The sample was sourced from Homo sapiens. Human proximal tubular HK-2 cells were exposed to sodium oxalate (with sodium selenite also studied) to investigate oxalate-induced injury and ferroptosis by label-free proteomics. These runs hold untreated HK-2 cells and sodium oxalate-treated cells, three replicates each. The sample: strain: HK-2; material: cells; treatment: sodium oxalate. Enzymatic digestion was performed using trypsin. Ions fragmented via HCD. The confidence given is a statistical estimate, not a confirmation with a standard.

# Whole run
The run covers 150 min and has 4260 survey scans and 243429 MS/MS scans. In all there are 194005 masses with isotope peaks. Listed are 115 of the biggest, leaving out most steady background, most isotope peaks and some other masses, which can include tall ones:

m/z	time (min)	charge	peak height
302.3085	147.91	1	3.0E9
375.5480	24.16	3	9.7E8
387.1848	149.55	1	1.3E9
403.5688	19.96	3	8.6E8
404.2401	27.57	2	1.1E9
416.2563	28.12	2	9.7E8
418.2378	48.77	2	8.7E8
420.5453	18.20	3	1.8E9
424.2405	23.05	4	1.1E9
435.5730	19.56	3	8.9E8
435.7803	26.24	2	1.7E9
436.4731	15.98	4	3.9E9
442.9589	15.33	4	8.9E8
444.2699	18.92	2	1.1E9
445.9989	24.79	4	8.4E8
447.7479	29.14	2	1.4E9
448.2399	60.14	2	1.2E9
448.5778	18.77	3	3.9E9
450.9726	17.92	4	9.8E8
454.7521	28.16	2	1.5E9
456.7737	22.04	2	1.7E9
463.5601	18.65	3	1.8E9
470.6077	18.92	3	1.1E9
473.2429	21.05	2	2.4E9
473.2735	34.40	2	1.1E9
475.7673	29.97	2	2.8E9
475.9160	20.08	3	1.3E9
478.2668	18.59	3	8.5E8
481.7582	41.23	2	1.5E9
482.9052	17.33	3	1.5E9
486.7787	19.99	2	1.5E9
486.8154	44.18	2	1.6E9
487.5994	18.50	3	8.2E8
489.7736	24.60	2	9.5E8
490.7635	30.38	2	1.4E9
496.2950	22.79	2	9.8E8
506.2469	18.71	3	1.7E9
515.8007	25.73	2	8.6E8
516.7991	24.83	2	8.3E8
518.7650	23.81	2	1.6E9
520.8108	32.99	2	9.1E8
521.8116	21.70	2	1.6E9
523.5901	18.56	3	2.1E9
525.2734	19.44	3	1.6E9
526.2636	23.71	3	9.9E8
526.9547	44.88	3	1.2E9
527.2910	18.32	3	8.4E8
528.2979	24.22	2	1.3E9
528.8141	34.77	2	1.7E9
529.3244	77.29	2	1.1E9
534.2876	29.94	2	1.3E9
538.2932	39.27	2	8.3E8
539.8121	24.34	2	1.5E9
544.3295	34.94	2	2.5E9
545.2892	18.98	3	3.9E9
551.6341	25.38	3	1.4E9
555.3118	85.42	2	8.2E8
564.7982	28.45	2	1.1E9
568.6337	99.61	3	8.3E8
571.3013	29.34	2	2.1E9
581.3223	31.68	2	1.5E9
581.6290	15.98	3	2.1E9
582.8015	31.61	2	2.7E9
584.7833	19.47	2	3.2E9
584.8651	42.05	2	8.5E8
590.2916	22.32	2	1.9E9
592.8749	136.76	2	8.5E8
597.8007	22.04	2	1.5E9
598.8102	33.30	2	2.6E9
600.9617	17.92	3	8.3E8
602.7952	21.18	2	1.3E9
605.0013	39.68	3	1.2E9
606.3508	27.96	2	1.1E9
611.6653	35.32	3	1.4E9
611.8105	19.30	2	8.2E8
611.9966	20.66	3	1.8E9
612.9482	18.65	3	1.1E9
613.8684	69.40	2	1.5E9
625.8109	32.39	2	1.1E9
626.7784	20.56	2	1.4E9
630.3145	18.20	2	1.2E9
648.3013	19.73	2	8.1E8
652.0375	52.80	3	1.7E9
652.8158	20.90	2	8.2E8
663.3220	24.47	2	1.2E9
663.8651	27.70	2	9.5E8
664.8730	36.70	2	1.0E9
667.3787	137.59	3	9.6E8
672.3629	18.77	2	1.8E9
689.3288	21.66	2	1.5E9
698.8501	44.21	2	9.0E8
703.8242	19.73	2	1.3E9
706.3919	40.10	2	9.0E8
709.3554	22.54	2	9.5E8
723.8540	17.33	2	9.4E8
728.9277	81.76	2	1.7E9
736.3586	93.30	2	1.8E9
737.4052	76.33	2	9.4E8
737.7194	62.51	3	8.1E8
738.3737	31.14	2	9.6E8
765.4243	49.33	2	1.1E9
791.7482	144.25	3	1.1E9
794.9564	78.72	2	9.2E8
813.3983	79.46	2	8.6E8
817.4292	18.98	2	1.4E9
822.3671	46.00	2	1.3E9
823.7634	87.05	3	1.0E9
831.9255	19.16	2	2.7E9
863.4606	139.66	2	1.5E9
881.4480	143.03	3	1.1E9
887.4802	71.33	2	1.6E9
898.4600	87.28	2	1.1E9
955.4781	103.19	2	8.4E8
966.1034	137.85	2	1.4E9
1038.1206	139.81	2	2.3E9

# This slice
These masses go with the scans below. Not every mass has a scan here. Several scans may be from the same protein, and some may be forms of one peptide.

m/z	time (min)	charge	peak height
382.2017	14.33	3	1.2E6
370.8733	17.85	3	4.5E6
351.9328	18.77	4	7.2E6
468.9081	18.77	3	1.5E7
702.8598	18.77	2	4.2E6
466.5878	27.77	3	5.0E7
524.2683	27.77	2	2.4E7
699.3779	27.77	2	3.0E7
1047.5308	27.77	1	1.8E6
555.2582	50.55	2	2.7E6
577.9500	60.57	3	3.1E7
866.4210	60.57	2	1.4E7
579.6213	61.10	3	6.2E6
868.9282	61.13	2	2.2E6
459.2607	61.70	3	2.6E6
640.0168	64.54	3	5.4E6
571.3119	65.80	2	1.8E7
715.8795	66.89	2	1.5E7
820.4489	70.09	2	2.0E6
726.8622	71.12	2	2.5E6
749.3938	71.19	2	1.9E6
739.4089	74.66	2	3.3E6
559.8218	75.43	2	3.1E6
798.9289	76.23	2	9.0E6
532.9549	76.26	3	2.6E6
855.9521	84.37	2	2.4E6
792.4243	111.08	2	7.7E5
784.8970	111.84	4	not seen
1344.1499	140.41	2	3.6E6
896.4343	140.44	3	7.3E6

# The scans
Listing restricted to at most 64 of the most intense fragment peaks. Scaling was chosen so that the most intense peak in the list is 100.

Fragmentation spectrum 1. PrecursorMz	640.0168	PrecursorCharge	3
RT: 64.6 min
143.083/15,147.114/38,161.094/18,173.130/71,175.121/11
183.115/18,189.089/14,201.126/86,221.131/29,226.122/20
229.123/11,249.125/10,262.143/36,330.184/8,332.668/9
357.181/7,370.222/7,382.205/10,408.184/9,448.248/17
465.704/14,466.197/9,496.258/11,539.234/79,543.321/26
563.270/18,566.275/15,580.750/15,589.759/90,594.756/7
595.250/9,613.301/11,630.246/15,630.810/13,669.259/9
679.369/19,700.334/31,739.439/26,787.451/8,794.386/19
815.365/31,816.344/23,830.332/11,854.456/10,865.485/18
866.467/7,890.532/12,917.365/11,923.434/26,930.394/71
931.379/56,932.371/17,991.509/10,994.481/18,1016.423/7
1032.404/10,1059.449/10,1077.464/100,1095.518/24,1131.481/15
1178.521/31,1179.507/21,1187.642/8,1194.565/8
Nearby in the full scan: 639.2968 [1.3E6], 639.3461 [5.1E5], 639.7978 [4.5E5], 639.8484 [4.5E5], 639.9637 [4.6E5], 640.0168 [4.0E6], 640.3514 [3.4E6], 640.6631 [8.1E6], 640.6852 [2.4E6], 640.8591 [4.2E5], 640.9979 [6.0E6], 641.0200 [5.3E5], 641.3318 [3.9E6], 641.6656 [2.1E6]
Fragment assignments: y1 = 147.11, a2 = 161.09, b2 = 189.09, y2-NH3 = 201.13, y7^2 = 370.22, y5 = 543.32, y13^2 = 679.37, y7 = 739.44, y8 = 854.46
Peptide: STPQFPHGVIDPVPEVAK - low, 60%

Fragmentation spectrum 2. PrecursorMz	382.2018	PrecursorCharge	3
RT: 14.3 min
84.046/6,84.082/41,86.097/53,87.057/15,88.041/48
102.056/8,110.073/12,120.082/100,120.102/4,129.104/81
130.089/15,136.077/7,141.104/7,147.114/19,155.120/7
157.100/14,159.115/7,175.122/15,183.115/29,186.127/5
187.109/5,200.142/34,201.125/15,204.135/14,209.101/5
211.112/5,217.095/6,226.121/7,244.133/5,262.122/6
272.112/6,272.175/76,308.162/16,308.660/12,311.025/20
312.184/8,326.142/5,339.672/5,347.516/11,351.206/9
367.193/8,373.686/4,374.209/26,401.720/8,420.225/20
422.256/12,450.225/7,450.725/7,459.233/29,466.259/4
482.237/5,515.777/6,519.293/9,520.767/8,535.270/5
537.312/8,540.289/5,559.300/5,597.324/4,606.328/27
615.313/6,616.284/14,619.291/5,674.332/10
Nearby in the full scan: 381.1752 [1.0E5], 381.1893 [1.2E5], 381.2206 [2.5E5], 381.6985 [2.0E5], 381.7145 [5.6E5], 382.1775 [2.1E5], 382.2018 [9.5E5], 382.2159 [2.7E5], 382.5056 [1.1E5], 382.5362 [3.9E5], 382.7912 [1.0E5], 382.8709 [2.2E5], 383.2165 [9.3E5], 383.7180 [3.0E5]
Fragment assignments: imm(K-NH3) = 84.08, imm(L/I) = 86.10, a1 = 87.06, imm(D) = 88.04, imm(H) = 110.07, imm(F) = 120.08, y1-H2O = 129.10, y1-NH3 = 130.09, y1 = 147.11, y2-H2O = 186.13, y2-NH3 = 187.11, a2 = 200.14, y2 = 204.14, b2-NH3 = 211.11, b3-NH3 = 326.14, y3 = 351.21, y7^2 = 401.72, y8-H2O^2 = 450.23, y8-NH3^2 = 450.73, y8^2 = 459.23, y9^2 = 515.78, y5 = 559.30, y6 = 674.33
Peptide: NIDKDHAFGK - very high, 99%

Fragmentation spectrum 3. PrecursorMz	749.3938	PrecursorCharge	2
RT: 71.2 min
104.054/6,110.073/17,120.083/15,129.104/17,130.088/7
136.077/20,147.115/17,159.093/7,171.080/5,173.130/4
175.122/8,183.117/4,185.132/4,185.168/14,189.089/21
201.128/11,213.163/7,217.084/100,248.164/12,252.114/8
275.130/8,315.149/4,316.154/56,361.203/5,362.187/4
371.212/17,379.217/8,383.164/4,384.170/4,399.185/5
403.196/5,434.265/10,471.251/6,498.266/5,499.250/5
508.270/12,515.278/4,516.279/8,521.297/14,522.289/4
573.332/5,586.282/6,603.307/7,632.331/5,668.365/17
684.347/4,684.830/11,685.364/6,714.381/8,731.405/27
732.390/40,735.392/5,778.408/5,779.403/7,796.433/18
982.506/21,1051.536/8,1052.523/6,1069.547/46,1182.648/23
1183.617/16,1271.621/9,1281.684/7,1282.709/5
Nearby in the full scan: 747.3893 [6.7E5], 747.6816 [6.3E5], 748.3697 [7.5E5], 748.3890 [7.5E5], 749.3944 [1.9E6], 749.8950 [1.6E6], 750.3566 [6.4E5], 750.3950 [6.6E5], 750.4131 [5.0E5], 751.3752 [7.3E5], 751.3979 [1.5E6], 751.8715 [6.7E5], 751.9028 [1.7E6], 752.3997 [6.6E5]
Fragment assignments: imm(F) = 120.08, y1-H2O = 129.10, y1-NH3 = 130.09, y1 = 147.12, imm(W) = 159.09, internal VL-CO = 185.17, a2 = 189.09, internal VL = 213.16, b2 = 217.08, y2 = 248.16, internal WQ = 315.15, b3 = 316.15, y4 = 434.27, b5-H2O = 498.27, b5 = 516.28, y5 = 521.30, y6 = 668.37, b6-H2O = 684.35, y7-H2O = 778.41, y7-NH3 = 779.40, y7 = 796.43, y8 = 982.51, y9-H2O = 1051.54, y9-NH3 = 1052.52, y9 = 1069.55, y10 = 1182.65, y11 = 1281.68
Peptide: SEVLSWQFSSVTK - very high, 99%

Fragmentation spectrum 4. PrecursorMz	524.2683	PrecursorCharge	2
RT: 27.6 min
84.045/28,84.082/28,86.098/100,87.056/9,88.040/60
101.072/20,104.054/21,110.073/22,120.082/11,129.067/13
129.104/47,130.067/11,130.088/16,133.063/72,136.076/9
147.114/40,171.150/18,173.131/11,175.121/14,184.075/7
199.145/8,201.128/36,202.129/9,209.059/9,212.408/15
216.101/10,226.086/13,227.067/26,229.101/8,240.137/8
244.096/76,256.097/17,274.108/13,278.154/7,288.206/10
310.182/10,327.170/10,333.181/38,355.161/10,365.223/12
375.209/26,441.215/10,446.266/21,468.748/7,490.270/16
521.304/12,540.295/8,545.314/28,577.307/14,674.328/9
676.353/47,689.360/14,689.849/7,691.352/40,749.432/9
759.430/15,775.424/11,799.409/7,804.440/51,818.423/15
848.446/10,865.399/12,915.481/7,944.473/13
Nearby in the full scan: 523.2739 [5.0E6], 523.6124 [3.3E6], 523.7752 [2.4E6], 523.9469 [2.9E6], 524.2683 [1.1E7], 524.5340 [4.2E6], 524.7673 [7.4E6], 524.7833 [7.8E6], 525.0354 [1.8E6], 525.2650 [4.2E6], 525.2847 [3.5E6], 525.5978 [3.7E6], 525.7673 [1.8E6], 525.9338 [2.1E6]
Fragment assignments: imm(E-H2O) = 84.05, imm(K-NH3) = 84.08, imm(L/I) = 86.10, imm(N) = 87.06, a1 = 88.04, imm(Q) = 101.07, imm(M) = 104.05, y1-H2O = 129.10, y1-NH3 = 130.09, y1 = 147.11, a2 = 216.10, b2-H2O = 226.09, b2-NH3 = 227.07, b2 = 244.10, y3 = 333.18, y4 = 446.27, y5 = 577.31, y6-NH3 = 674.33, y6 = 691.35, y7 = 804.44
Peptide: DQLNMLGEK - very high, 99%

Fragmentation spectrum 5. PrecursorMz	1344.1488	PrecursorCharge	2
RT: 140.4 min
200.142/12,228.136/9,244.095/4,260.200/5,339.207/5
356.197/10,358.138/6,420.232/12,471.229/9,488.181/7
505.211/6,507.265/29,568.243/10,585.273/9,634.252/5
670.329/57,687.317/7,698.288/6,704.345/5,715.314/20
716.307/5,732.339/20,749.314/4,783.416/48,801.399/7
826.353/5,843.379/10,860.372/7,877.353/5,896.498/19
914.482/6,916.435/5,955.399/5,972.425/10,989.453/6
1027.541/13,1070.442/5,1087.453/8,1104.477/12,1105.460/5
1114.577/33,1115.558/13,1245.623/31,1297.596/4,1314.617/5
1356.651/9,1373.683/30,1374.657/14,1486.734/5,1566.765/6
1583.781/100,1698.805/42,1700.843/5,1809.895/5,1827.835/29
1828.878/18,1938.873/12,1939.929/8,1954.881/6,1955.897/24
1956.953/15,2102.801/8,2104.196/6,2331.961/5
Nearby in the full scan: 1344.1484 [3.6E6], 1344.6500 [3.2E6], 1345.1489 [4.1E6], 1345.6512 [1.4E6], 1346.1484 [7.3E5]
Fragment assignments: a2 = 200.14, b2 = 228.14, internal QD = 244.10, y2 = 260.20, internal PIQ = 339.21, b3 = 356.20, internal QDN = 358.14, y3 = 420.23, b4 = 471.23, internal QDNF = 505.21, y4 = 507.27, b5-NH3 = 568.24, b5 = 585.27, y5 = 670.33, a6 = 704.35, b6-NH3 = 715.31, b6 = 732.34, y6 = 783.42, b7-NH3 = 843.38, y7 = 896.50, b8-NH3 = 972.43, b8 = 989.45, y8 = 1027.54, b9-NH3 = 1087.45, b9 = 1104.48, y9 = 1114.58, y10 = 1245.62, b11-NH3 = 1297.60, b11 = 1314.62, y11-NH3 = 1356.65, y11 = 1373.68, y12 = 1486.73, y13-NH3 = 1566.77, y15-H2O = 1809.90
Peptide: NLQDNFQEDPIQMSMIIYSC(+57.02)LK - very high, 99%

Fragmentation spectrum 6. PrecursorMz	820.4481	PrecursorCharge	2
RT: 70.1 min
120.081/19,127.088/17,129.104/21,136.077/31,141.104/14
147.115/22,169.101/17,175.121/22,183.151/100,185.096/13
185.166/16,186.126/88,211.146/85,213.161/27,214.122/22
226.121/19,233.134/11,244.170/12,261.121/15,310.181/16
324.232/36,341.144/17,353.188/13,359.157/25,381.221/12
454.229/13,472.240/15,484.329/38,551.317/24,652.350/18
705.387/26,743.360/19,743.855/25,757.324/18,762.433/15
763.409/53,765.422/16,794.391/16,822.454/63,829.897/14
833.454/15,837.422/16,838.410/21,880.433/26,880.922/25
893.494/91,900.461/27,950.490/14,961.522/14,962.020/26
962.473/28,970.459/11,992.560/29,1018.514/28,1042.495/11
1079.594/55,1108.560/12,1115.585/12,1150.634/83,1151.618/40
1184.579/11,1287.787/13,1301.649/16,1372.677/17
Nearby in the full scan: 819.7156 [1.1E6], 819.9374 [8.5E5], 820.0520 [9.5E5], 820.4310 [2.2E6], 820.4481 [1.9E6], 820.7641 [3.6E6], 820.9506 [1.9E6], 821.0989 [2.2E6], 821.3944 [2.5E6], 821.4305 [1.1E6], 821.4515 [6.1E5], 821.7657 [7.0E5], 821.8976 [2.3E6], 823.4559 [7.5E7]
Fragment assignments: imm(Y) = 136.08, y1 = 175.12, internal AAA = 214.12, b4-H2O = 359.16, b5-H2O = 472.24, y6 = 652.35, y8 = 822.45, y9 = 893.49, y10 = 992.56, y11 = 1079.59, y12 = 1150.63
Peptide: STTSIASVAGLTAAAYR - very high, 99%

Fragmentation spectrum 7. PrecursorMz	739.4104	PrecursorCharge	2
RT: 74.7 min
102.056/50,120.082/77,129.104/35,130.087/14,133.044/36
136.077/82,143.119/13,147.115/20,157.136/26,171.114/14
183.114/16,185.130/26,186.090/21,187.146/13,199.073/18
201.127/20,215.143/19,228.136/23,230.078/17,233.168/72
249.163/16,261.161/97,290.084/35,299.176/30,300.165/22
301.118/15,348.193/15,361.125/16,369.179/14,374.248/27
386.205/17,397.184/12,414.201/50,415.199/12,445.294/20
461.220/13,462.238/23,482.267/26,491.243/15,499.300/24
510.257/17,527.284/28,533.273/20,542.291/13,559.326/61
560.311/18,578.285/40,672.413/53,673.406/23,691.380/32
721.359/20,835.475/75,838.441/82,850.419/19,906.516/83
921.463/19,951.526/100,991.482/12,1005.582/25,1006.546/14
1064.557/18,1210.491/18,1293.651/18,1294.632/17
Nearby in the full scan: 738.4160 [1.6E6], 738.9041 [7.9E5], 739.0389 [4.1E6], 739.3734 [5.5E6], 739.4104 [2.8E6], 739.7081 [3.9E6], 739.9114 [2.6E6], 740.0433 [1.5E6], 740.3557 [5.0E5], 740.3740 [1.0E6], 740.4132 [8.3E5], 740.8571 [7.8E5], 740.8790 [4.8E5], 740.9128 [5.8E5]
Fragment assignments: imm(F) = 120.08, y1-H2O = 129.10, y1-NH3 = 130.09, y1 = 147.12, a2 = 157.14, b2 = 185.13, internal ADN = 301.12, internal FLS = 348.19, internal IIF = 374.25, a4 = 386.21, b4 = 414.20, y4 = 491.24, b5-NH3 = 510.26, b5 = 527.28, y5 = 578.29, y6 = 691.38, y7 = 838.44, y8 = 951.53, y11 = 1293.65
Peptide: IADNIIFLSDQTK - very high, 99%

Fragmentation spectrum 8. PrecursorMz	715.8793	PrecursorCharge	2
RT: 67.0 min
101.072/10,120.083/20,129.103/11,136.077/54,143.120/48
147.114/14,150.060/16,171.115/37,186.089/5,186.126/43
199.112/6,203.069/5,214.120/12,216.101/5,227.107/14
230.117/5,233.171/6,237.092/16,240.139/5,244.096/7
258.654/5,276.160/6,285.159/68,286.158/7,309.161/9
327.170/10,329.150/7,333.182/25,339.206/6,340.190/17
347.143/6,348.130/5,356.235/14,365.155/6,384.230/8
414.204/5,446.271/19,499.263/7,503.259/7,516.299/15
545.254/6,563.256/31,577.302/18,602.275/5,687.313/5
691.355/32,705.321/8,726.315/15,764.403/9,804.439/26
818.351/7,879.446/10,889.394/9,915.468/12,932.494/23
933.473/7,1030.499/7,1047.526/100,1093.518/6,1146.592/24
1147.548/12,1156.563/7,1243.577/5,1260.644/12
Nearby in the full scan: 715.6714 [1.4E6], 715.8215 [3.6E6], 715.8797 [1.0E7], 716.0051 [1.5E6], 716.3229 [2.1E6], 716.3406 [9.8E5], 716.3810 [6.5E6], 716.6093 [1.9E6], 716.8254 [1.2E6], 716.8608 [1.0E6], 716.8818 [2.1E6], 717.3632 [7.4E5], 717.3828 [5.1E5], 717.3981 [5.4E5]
Relative to scan 4, this peptide measures about 383.22 Da heavier. The peaks in common include that scan's y1, y3, y4, y5, y6 and y7.
Fragment assignments: imm(Q) = 101.07, y1-H2O = 129.10, a2 = 143.12, y1 = 147.11, b2 = 171.12, internal NV-CO = 186.13, internal NV = 214.12, internal DQ-CO = 216.10, internal DQ = 244.10, y2 = 276.16, b3 = 285.16, internal NVD = 329.15, y3 = 333.18, a4 = 356.24, b4 = 384.23, y4 = 446.27, b5 = 499.26, y5 = 577.30, y6 = 691.36, y7 = 804.44, y8-NH3 = 915.47, y8 = 932.49, y9-NH3 = 1030.50, y9 = 1047.53, y10 = 1146.59, y11 = 1260.64
Peptide: GLNVDQLNMLGEK - very high, 99%

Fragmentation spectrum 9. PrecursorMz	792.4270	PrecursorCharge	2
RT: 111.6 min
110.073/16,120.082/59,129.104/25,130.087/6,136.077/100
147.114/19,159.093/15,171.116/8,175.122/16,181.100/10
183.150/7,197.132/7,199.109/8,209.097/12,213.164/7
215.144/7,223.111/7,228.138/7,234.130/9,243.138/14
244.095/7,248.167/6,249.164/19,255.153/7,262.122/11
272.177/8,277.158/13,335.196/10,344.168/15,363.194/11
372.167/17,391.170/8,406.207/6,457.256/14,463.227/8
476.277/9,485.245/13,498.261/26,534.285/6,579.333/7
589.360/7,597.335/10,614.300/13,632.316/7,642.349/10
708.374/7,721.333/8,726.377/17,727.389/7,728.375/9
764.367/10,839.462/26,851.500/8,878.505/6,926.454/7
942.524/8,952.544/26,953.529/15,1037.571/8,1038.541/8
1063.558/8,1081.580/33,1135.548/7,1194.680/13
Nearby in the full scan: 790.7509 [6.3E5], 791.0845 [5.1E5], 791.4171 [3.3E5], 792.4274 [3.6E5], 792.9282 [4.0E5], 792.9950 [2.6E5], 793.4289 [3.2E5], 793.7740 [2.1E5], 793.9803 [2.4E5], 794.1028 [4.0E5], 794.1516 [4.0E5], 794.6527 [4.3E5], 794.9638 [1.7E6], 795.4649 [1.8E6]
Fragment assignments: y1-H2O = 129.10, y1-NH3 = 130.09, imm(Y) = 136.08, y1 = 147.11, a2 = 199.11, b2-H2O = 209.10, y2 = 248.17, y3 = 335.20, b4-H2O = 485.25, y4 = 498.26, y5 = 597.34, y6-H2O = 708.37, y6 = 726.38, y7 = 839.46, y8 = 952.54, y9 = 1081.58, y10 = 1194.68
Peptide: EPYLEILEVYSTK - very high, 99%

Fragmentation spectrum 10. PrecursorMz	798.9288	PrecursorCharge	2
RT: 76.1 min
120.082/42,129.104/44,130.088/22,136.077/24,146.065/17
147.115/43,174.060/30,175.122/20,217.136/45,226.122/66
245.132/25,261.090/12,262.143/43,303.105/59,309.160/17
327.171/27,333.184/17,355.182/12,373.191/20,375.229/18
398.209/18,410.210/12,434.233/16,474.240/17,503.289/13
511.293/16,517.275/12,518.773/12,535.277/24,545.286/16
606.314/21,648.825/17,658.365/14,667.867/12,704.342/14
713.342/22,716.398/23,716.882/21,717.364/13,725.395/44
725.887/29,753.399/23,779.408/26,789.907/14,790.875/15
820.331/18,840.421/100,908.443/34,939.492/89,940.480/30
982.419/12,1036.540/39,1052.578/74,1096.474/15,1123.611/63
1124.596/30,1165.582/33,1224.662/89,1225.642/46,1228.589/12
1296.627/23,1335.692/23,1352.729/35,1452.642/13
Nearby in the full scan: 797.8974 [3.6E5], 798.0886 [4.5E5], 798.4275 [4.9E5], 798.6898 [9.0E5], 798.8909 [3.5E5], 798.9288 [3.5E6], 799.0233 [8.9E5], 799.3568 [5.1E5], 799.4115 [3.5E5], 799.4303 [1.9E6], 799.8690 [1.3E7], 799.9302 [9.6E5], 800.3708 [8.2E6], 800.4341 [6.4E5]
Fragment assignments: imm(F) = 120.08, y1-H2O = 129.10, y1-NH3 = 130.09, y1 = 147.12, a2 = 217.14, internal PQ = 226.12, b2 = 245.13, internal PQT-H2O = 309.16, internal PQT = 327.17, y3 = 333.18, b3-H2O = 355.18, b3 = 373.19, internal PQTA = 398.21, y4 = 434.23, b4 = 474.24, internal PQTAL = 511.29, y5-H2O = 517.28, y5 = 535.28, b5 = 545.29, y6 = 606.31, b6 = 658.37, y13-H2O^2 = 667.87, y14-H2O^2 = 716.40, y14-NH3^2 = 716.88, y14^2 = 725.40, y7 = 753.40, y8 = 840.42, y9 = 939.49, y10 = 1052.58, y11 = 1123.61, y12 = 1224.66, y13-NH3 = 1335.69, y13 = 1352.73
Peptide: FPQTALVSFATTGEK - very high, 99%

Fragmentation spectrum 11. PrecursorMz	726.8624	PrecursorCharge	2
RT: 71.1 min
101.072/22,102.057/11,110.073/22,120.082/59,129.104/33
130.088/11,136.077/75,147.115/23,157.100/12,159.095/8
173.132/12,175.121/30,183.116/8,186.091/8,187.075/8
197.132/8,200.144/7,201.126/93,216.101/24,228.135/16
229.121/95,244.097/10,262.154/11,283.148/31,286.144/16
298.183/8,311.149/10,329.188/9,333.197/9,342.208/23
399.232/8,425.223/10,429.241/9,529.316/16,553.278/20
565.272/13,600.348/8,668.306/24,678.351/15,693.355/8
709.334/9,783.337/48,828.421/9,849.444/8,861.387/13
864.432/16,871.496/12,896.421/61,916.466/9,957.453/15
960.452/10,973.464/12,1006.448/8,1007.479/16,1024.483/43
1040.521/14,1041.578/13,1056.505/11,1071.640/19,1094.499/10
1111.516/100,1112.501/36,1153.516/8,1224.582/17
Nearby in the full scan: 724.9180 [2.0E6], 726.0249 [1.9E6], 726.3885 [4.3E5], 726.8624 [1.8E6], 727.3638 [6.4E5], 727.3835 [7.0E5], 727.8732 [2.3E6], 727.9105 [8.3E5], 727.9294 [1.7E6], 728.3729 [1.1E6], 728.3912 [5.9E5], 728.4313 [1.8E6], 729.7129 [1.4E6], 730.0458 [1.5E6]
Fragment assignments: imm(Q) = 101.07, imm(Y) = 136.08, y1 = 175.12, a2 = 201.13, internal SQ = 216.10, b2 = 229.12, internal DQ = 244.10, y2 = 262.15, internal LSQ = 329.19, b3 = 342.21, y3 = 425.22, b4 = 429.24, y4 = 553.28, y5 = 668.31, y6 = 783.34, y7 = 896.42, y8 = 1024.48, y9-NH3 = 1094.50, y9 = 1111.52
Peptide: DLLSQLDDQYSR - very high, 99%

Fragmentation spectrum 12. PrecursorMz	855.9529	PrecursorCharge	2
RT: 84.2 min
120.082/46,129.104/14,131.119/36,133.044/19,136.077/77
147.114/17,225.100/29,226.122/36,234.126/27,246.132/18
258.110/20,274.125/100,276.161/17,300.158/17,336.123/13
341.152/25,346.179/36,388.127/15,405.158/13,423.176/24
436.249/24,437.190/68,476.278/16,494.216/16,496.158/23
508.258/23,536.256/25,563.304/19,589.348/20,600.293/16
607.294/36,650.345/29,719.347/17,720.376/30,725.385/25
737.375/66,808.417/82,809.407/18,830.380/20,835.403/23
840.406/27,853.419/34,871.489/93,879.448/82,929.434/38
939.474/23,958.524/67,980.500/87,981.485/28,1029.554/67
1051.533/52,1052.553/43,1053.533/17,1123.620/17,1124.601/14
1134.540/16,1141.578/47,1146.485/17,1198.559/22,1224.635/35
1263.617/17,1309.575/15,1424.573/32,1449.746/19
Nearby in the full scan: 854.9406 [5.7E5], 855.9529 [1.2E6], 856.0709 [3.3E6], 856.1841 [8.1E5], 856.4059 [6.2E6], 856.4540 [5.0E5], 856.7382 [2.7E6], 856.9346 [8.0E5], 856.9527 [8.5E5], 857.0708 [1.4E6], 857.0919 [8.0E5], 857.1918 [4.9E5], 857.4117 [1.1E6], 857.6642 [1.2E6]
Against scan 10, the neutral mass is about 114.05 Da heavier. Shared peaks include scan 10's y1, y8, y9, y11, y12 and y14^2.
Fragment assignments: imm(F) = 120.08, y1 = 147.11, a2 = 234.13, y2 = 276.16, y14^2 = 725.39, y8 = 840.41, y9 = 939.47, y10 = 1052.55, y11 = 1123.62, y12 = 1224.64, y14 = 1449.75
Peptide: NFPQTALVSFATTGEK - high, 90%
Probable co-eluting peptide: LC(+57.02)YVALDFEQEM(+15.99)ATAASSSSLEK (3+), giving y5 = 563.30, b6 = 720.38, b7 = 835.40, y12 = 1198.56

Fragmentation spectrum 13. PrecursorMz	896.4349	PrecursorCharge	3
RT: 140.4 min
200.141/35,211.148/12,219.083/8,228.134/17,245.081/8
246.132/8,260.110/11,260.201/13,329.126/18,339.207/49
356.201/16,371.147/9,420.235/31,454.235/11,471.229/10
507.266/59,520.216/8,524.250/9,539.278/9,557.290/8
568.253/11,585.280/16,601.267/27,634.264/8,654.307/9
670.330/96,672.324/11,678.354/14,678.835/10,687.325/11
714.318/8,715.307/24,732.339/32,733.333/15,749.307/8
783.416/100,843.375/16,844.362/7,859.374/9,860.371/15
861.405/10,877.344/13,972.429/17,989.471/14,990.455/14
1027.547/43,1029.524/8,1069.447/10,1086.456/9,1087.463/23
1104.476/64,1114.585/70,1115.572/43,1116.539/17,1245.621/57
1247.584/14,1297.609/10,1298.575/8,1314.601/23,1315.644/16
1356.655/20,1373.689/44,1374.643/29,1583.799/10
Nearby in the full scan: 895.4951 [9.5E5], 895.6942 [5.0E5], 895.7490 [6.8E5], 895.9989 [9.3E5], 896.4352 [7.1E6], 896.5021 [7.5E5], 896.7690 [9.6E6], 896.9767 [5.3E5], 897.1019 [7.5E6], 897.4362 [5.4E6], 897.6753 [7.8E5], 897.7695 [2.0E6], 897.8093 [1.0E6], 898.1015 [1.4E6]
The same neutral mass as scan 5, at another charge and at about the same time. The peaks in common include that scan's y3, y4, y5, y6, y8, y9, y10 and y11.
Fragment assignments: a2 = 200.14, internal PI = 211.15, internal MS = 219.08, b2 = 228.13, internal ED = 245.08, internal QM = 260.11, y2 = 260.20, internal PIQ = 339.21, b3 = 356.20, y3 = 420.24, internal DPIQ = 454.24, b4 = 471.23, y4 = 507.27, b5-NH3 = 568.25, b5 = 585.28, y5 = 670.33, y11-NH3^2 = 678.84, b6-H2O = 714.32, b6-NH3 = 715.31, b6 = 732.34, y6 = 783.42, b7-NH3 = 843.38, b8-NH3 = 972.43, y8 = 1027.55, b9-H2O = 1086.46, b9-NH3 = 1087.46, b9 = 1104.48, y9 = 1114.59, y10 = 1245.62, b11-NH3 = 1297.61, b11 = 1314.60, y11-NH3 = 1356.66, y11 = 1373.69, y13 = 1583.80
Peptide: NLQDNFQEDPIQMSMIIYSC(+57.02)LK - very high, 99%

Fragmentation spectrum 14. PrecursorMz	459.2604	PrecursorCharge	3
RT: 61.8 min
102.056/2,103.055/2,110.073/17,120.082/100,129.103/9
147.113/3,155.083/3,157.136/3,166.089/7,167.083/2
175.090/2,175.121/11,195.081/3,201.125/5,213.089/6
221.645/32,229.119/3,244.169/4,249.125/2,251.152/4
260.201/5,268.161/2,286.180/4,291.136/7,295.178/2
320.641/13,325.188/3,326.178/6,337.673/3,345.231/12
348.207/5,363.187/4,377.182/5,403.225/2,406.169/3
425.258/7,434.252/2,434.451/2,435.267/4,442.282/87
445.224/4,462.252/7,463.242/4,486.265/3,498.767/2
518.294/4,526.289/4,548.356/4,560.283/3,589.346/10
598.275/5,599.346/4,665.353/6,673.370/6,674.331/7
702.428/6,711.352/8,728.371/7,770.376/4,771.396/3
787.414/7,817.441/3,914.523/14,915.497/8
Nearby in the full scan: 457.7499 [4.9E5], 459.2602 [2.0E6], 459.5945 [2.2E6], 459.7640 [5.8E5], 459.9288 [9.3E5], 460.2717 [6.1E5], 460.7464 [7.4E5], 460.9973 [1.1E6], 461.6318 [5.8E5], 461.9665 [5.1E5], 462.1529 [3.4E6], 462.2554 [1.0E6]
Fragment assignments: imm(H) = 110.07, imm(F) = 120.08, internal PG = 155.08, y1 = 175.12, b2-NH3 = 195.08, internal DI-CO = 201.13, internal PD = 213.09, y4^2 = 221.65, internal DI = 229.12, internal LH = 251.15, y5^2 = 295.18, b3 = 325.19, b6^2 = 337.67, y3 = 345.23, internal PLH = 348.21, y4-NH3 = 425.26, a4 = 434.25, y4 = 442.28, b4-NH3 = 445.22, b4 = 462.25, y9^2 = 526.29, internal PLHPD = 560.28, y5 = 589.35, internal PLHPDI = 673.37, b6 = 674.33, y6 = 702.43, b7-NH3 = 770.38, b7 = 787.41, y7 = 817.44, y8 = 914.52
Peptide: NPLHPDIFPGLR - very high, 99%

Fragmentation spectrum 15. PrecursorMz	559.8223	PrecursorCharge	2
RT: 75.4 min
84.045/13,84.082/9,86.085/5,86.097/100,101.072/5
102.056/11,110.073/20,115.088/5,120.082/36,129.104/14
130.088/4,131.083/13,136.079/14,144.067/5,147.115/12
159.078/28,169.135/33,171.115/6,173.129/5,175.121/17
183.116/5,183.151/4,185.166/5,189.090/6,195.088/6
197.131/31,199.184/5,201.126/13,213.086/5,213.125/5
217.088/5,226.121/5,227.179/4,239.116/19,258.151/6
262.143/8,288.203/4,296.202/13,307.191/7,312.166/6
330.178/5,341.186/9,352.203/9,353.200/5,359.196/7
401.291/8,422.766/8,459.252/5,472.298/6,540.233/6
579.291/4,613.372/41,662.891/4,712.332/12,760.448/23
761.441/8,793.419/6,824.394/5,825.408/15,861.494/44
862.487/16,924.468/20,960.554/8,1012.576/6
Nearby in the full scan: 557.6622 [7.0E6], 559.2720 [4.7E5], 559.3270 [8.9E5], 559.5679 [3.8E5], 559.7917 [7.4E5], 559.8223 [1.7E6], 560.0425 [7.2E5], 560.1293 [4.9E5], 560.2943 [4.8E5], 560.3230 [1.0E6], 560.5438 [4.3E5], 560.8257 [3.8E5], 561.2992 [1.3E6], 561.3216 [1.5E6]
Fragment assignments: imm(L/I) = 86.10, imm(F) = 120.08, a2 = 131.08, b2 = 159.08, internal AV = 171.12, internal VT-CO = 173.13, y1 = 175.12, internal VT-H2O = 183.12, internal II-CO = 199.18, internal VT = 201.13, internal II = 227.18, b3 = 258.15, y2 = 288.20, y5^2 = 307.19, b4-H2O = 341.19, b4 = 359.20, y3 = 401.29, y5 = 613.37, y6 = 760.45, y7 = 861.49, y8 = 960.55
Peptide: SAVTFPDIIR - very high, 99%

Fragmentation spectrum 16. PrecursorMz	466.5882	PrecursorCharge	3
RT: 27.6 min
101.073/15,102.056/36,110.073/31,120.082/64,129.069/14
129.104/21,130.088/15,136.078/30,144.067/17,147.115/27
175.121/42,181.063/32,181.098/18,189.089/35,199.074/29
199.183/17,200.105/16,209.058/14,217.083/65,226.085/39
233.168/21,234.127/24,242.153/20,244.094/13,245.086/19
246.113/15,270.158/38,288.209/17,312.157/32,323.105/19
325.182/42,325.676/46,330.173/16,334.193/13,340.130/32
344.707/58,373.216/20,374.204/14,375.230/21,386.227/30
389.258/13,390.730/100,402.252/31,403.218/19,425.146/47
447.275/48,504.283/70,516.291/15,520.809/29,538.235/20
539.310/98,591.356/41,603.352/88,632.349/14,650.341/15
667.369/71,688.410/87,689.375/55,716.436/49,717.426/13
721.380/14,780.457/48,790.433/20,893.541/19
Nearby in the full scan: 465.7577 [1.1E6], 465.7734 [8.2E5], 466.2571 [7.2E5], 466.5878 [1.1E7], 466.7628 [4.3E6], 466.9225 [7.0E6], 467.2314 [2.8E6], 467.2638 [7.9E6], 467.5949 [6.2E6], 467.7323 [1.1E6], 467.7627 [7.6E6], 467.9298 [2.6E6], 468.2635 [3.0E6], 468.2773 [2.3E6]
Fragment assignments: imm(Q) = 101.07, a1 = 102.06, imm(H) = 110.07, imm(F) = 120.08, y1 = 175.12, b2-H2O = 226.09, b2 = 244.09, y4^2 = 270.16, y2 = 288.21, y5-NH3^2 = 325.68, y5^2 = 334.19, b3-H2O = 340.13, y6^2 = 390.73, y3 = 402.25, y7^2 = 447.28, y8^2 = 520.81, y4 = 539.31, y5-NH3 = 650.34, y5 = 667.37, y6 = 780.46, y7 = 893.54
Peptide: ENNFLLQHNIR - very high, 99%

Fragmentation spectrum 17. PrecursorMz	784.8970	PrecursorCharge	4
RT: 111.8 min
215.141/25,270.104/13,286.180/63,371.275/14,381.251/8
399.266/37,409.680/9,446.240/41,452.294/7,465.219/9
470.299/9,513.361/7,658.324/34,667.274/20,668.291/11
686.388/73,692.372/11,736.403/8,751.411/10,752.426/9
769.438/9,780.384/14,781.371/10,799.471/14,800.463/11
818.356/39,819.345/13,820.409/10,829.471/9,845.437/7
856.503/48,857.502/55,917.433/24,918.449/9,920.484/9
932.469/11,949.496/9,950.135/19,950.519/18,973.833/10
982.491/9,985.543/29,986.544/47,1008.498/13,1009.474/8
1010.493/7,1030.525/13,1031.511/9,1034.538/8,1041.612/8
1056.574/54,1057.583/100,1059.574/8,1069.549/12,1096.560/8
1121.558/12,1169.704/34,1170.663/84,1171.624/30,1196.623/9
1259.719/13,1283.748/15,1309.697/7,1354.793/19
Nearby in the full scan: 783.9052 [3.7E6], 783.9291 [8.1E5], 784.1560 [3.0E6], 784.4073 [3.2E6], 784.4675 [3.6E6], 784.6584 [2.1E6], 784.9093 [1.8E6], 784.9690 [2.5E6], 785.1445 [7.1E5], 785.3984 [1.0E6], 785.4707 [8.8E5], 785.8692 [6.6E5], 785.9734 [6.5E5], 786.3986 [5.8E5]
Fragment assignments: y7^2 = 409.68, y4 = 446.24, y6 = 658.32, precursor-H2O^4 = 780.38, y7 = 818.36, b8-NH3 = 932.47, b8 = 949.50
Peptide: VSTPWLQHLSGAC(+57.02)GVVDEAVLVC(+57.02)PDPSSR - low, 60%
Probable co-eluting peptide: TIAIIAEGIPEALTR (2+), giving b2 = 215.14, b3 = 286.18, b4 = 399.27, y6 = 686.39, y7 = 799.47, y8 = 856.50, y9 = 985.54, y10 = 1056.57

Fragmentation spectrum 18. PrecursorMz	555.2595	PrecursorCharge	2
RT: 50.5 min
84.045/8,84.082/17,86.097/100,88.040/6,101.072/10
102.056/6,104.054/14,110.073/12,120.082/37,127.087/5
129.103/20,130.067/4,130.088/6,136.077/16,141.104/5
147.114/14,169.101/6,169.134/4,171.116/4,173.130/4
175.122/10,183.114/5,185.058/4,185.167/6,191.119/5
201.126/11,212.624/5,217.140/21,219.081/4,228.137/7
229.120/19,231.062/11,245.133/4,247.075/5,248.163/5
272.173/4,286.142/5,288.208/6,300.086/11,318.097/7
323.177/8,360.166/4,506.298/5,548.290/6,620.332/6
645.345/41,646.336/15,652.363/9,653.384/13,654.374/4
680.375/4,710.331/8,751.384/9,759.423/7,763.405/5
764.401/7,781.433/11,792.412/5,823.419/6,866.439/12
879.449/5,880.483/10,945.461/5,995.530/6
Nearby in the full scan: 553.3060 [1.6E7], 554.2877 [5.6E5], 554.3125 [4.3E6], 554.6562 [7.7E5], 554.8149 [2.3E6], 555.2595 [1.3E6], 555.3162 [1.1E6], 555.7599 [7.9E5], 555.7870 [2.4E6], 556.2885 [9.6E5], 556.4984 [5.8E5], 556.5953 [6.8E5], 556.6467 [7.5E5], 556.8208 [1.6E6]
Fragment assignments: imm(E-H2O) = 84.05, imm(L/I) = 86.10, a1 = 88.04, imm(E) = 102.06, imm(M) = 104.05, imm(F) = 120.08, y1 = 175.12, b2 = 231.06, internal FP = 245.13, y2 = 288.21, b3-H2O = 300.09, b3 = 318.10, y5^2 = 323.18, y4 = 548.29, y5 = 645.35, y6 = 792.41, y7 = 879.45
Peptide: DDSFPMEIR - very high, 99%

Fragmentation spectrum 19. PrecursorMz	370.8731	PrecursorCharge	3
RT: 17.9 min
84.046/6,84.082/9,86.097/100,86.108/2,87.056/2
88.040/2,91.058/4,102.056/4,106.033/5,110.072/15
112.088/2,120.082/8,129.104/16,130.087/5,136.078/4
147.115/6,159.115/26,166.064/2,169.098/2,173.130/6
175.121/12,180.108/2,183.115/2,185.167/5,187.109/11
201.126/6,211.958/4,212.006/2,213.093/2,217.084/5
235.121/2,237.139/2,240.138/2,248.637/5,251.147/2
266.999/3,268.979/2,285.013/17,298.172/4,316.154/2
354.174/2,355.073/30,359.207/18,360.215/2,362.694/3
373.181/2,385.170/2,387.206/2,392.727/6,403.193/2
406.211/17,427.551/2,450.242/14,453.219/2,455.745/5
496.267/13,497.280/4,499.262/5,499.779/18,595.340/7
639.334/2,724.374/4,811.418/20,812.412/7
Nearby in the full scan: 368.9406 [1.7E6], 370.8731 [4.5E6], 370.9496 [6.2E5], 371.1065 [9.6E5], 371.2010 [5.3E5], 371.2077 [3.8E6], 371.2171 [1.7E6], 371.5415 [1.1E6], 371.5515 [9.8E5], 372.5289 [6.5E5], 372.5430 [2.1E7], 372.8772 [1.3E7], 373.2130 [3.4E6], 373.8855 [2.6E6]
Fragment assignments: imm(E-H2O) = 84.05, imm(L/I) = 86.10, imm(E) = 102.06, imm(H) = 110.07, imm(R-NH3) = 112.09, internal SV-CO = 159.12, internal SV-H2O = 169.10, a2 = 173.13, y1 = 175.12, y3^2 = 180.11, b2-H2O = 183.12, internal SV = 187.11, b2 = 201.13, internal SE = 217.08, internal HP = 235.12, internal VH = 237.14, y4^2 = 248.64, y5^2 = 298.17, internal VSE = 316.15, y3 = 359.21, y6^2 = 362.69, y7^2 = 406.21, y8^2 = 455.75, y4 = 496.27, y9^2 = 499.26, y5 = 595.34, y6 = 724.37, y7 = 811.42
Peptide: ISVSEVHPSR - very high, 99%

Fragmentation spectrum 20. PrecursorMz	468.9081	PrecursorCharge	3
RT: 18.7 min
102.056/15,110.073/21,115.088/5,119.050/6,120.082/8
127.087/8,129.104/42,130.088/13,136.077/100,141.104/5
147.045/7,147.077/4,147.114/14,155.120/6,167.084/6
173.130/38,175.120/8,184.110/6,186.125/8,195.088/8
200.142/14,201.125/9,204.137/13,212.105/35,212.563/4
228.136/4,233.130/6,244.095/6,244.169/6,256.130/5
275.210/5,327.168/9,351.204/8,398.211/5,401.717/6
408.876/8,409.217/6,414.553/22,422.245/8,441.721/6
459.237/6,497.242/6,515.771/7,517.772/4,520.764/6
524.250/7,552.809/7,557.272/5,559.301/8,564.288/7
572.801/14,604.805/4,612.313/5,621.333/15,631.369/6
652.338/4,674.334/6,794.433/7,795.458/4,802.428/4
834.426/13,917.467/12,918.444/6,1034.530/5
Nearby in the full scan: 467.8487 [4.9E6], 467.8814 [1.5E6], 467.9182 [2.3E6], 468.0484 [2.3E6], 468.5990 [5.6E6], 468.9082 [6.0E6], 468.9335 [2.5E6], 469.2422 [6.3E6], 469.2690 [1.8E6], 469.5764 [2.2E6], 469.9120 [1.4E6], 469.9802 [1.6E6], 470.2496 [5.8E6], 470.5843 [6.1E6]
Relative to scan 2, the neutral mass is about 260.12 Da heavier. The peaks in common include scan 2's y1, y2, y3, y5, y6, y7^2, y8^2 and y9^2.
Fragment assignments: imm(H) = 110.07, imm(F) = 120.08, y1-H2O = 129.10, y1-NH3 = 130.09, imm(Y) = 136.08, y1 = 147.11, y2-H2O = 186.13, y2 = 204.14, a2 = 233.13, y3 = 351.20, y7^2 = 401.72, y11^3 = 414.55, y4 = 422.25, y8^2 = 459.24, y9^2 = 515.77, y5 = 559.30, y10-NH3^2 = 564.29, y10^2 = 572.80, y11-H2O^2 = 612.31, y11^2 = 621.33, y6 = 674.33, y7 = 802.43, y8 = 917.47
Peptide: YPNIDKDHAFGK - very high, 99%

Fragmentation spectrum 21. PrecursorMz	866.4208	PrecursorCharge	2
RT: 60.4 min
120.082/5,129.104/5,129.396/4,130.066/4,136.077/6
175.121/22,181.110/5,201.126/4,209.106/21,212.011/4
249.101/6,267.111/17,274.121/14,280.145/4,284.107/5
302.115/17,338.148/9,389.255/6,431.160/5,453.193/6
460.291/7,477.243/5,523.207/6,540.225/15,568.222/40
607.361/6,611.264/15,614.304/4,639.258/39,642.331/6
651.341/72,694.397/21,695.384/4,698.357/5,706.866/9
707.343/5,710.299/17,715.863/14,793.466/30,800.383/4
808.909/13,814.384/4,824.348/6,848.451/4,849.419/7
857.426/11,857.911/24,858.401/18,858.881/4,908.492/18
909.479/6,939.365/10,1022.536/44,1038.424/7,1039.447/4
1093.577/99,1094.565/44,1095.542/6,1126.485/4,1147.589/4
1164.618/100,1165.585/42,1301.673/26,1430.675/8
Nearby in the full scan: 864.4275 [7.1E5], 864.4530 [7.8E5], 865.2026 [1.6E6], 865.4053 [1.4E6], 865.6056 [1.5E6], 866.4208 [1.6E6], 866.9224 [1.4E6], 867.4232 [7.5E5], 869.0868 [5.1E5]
Fragment assignments: imm(F) = 120.08, y1 = 175.12, internal HA-CO = 181.11, internal HA = 209.11, internal EH-H2O = 249.10, internal EH = 267.11, a2 = 274.12, internal HAA = 280.15, b2-H2O = 284.11, b2 = 302.12, internal EHA = 338.15, y3 = 389.26, b3 = 431.16, internal WEH = 453.19, y4 = 460.29, a4 = 540.23, b4 = 568.22, y5 = 607.36, a5 = 611.26, b5 = 639.26, y12-H2O^2 = 642.33, y12^2 = 651.34, y6 = 694.40, y13-H2O^2 = 706.87, y13-NH3^2 = 707.34, b6 = 710.30, y13^2 = 715.86, y7 = 793.47, y14-NH3^2 = 800.38, y14^2 = 808.91, b7 = 824.35, precursor-NH3^2 = 857.91, y8 = 908.49, b8 = 939.37, y9 = 1022.54, y10 = 1093.58, y11-NH3 = 1147.59, y11 = 1164.62, y12 = 1301.67
Peptide: DWEHAANDVSFATIR - very high, 99%

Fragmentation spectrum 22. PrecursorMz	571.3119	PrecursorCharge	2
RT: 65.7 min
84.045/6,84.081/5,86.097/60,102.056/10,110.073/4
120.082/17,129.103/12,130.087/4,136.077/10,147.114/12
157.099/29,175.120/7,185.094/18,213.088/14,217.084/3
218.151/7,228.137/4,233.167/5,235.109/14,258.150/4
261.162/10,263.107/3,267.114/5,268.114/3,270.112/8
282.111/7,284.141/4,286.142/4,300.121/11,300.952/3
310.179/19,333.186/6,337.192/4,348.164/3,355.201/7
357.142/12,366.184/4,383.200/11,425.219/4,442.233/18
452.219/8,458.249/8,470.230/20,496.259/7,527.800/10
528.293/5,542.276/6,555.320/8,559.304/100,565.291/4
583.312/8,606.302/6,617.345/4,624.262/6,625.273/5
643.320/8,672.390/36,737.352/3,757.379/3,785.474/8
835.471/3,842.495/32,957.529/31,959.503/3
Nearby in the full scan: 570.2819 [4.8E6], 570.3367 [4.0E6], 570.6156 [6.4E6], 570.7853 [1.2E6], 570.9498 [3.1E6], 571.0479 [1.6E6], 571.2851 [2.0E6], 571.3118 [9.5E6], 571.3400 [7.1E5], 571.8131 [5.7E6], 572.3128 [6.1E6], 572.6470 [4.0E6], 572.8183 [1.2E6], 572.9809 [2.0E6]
Fragment assignments: imm(L/I) = 86.10, a2 = 157.10, y1 = 175.12, b2 = 185.09, internal PD = 213.09, internal PDG = 270.11, b3-H2O = 282.11, internal PW = 284.14, internal DGL = 286.14, b3 = 300.12, b4 = 357.14, a5 = 442.23, b5-H2O = 452.22, b5 = 470.23, y4-NH3 = 542.28, a6 = 555.32, y4 = 559.30, b6 = 583.31, y5 = 672.39, y6 = 785.47, y7 = 842.50, y8 = 957.53
Peptide: SPDGLIPWTR - very high, 99%

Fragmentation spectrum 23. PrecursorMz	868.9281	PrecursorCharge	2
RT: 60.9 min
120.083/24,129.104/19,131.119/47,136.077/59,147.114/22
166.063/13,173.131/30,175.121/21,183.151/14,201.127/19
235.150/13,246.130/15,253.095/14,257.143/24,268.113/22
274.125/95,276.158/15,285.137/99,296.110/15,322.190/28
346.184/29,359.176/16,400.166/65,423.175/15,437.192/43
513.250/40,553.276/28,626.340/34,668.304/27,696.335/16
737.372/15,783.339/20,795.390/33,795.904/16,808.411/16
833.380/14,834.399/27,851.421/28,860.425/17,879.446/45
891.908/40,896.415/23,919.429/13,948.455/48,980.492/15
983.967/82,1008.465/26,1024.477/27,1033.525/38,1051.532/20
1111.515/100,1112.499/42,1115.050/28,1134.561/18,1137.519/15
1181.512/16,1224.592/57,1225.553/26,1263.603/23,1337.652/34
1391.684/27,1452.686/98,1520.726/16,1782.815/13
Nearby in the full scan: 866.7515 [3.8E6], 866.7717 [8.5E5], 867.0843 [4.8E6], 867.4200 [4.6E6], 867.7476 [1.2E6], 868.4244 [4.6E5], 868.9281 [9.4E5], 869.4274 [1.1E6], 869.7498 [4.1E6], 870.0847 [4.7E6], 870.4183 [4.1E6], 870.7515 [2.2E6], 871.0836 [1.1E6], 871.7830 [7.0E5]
Compared with scan 11, this peptide measures about 284.13 Da heavier. Recurring here: scan 11's y1, y4, y5, y6, y7, y8 and y9. Shifted by that mass: scan 11's b2 to 513.25 (b4 here), b3 to 626.34 (b5 here).
Fragment assignments: imm(F) = 120.08, imm(Y) = 136.08, internal LS-CO = 173.13, y1 = 175.12, internal LS = 201.13, internal HD = 253.10, a2 = 257.14, b2 = 285.14, b3 = 400.17, b4 = 513.25, y4 = 553.28, b5 = 626.34, y5 = 668.30, y6 = 783.34, y13^2 = 795.39, precursor-NH3^2 = 860.43, y7 = 896.42, y8 = 1024.48, b9-H2O = 1051.53, y9 = 1111.52, y10 = 1224.59, y12 = 1452.69
Peptide: FHDLLSQLDDQYSR - very high, 99%

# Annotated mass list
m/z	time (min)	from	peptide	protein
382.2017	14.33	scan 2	NIDKDHAFGK	STAT1
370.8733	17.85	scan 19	ISVSEVHPSR	STAT1
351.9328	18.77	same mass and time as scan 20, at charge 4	YPNIDKDHAFGK	STAT1
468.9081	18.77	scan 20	YPNIDKDHAFGK	STAT1
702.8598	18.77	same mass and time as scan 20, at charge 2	YPNIDKDHAFGK	STAT1
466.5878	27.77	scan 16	ENNFLLQHNIR	STAT1
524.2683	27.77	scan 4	DQLNMLGEK	STAT1
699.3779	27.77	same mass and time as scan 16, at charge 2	ENNFLLQHNIR	STAT1
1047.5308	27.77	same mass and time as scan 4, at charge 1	DQLNMLGEK	STAT1
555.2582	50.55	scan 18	DDSFPMEIR	STAT1
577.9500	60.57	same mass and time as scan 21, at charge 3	DWEHAANDVSFATIR	STAT1
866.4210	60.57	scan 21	DWEHAANDVSFATIR	STAT1
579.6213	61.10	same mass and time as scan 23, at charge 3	FHDLLSQLDDQYSR	STAT1
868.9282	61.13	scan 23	FHDLLSQLDDQYSR	STAT1
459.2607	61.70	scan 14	NPLHPDIFPGLR	SGPL1
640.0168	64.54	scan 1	STPQFPHGVIDPVPEVAK (uncertain)	SGPL1, if the peptide is right
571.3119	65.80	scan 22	SPDGLIPWTR	STAT1
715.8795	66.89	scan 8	GLNVDQLNMLGEK	STAT1
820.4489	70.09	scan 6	STTSIASVAGLTAAAYR	NDUFA11
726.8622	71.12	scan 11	DLLSQLDDQYSR	STAT1
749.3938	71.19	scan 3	SEVLSWQFSSVTK	STAT1
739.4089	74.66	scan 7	IADNIIFLSDQTK	SSBP1
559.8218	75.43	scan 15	SAVTFPDIIR	STAT1
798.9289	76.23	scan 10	FPQTALVSFATTGEK	EMC1
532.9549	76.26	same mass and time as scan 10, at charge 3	FPQTALVSFATTGEK	EMC1
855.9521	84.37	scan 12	NFPQTALVSFATTGEK	EMC1
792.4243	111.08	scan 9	EPYLEILEVYSTK	SGPL1
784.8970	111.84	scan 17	VSTPWLQHLSGAC(+57.02)GVVDEAVLVC(+57.02)PDPSSR (uncertain)	EMC1, if the peptide is right
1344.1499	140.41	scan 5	NLQDNFQEDPIQMSMIIYSC(+57.02)LK	STAT1
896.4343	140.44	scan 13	NLQDNFQEDPIQMSMIIYSC(+57.02)LK	STAT1

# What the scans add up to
- Scans 2, 3, 4, 5, 8, 11, 13, 15, 16, 18, 19, 20, 21, 22 and 23: 14 peptides of Signal transducer and activator of transcription 1-alpha/beta (STAT1, P42224). These scans cover residues 23-31, 42-70, 74-84, 89-110, 499-511, 513-525, 532-541, 640-649, 668-679 and 707-716 of its 750 residues.
- Scans 9 and 14: 2 peptides of Sphingosine-1-phosphate lyase 1 (SGPL1, O95470). These scans cover residues 13-25 and 171-182 of its 568 residues. Scan 1 may belong here too.
- Scans 10 and 12: 2 peptides of ER membrane protein complex subunit 1 (EMC1, Q8N766). These scans cover residues 315-330 of its 993 residues. Scan 17 may belong here too.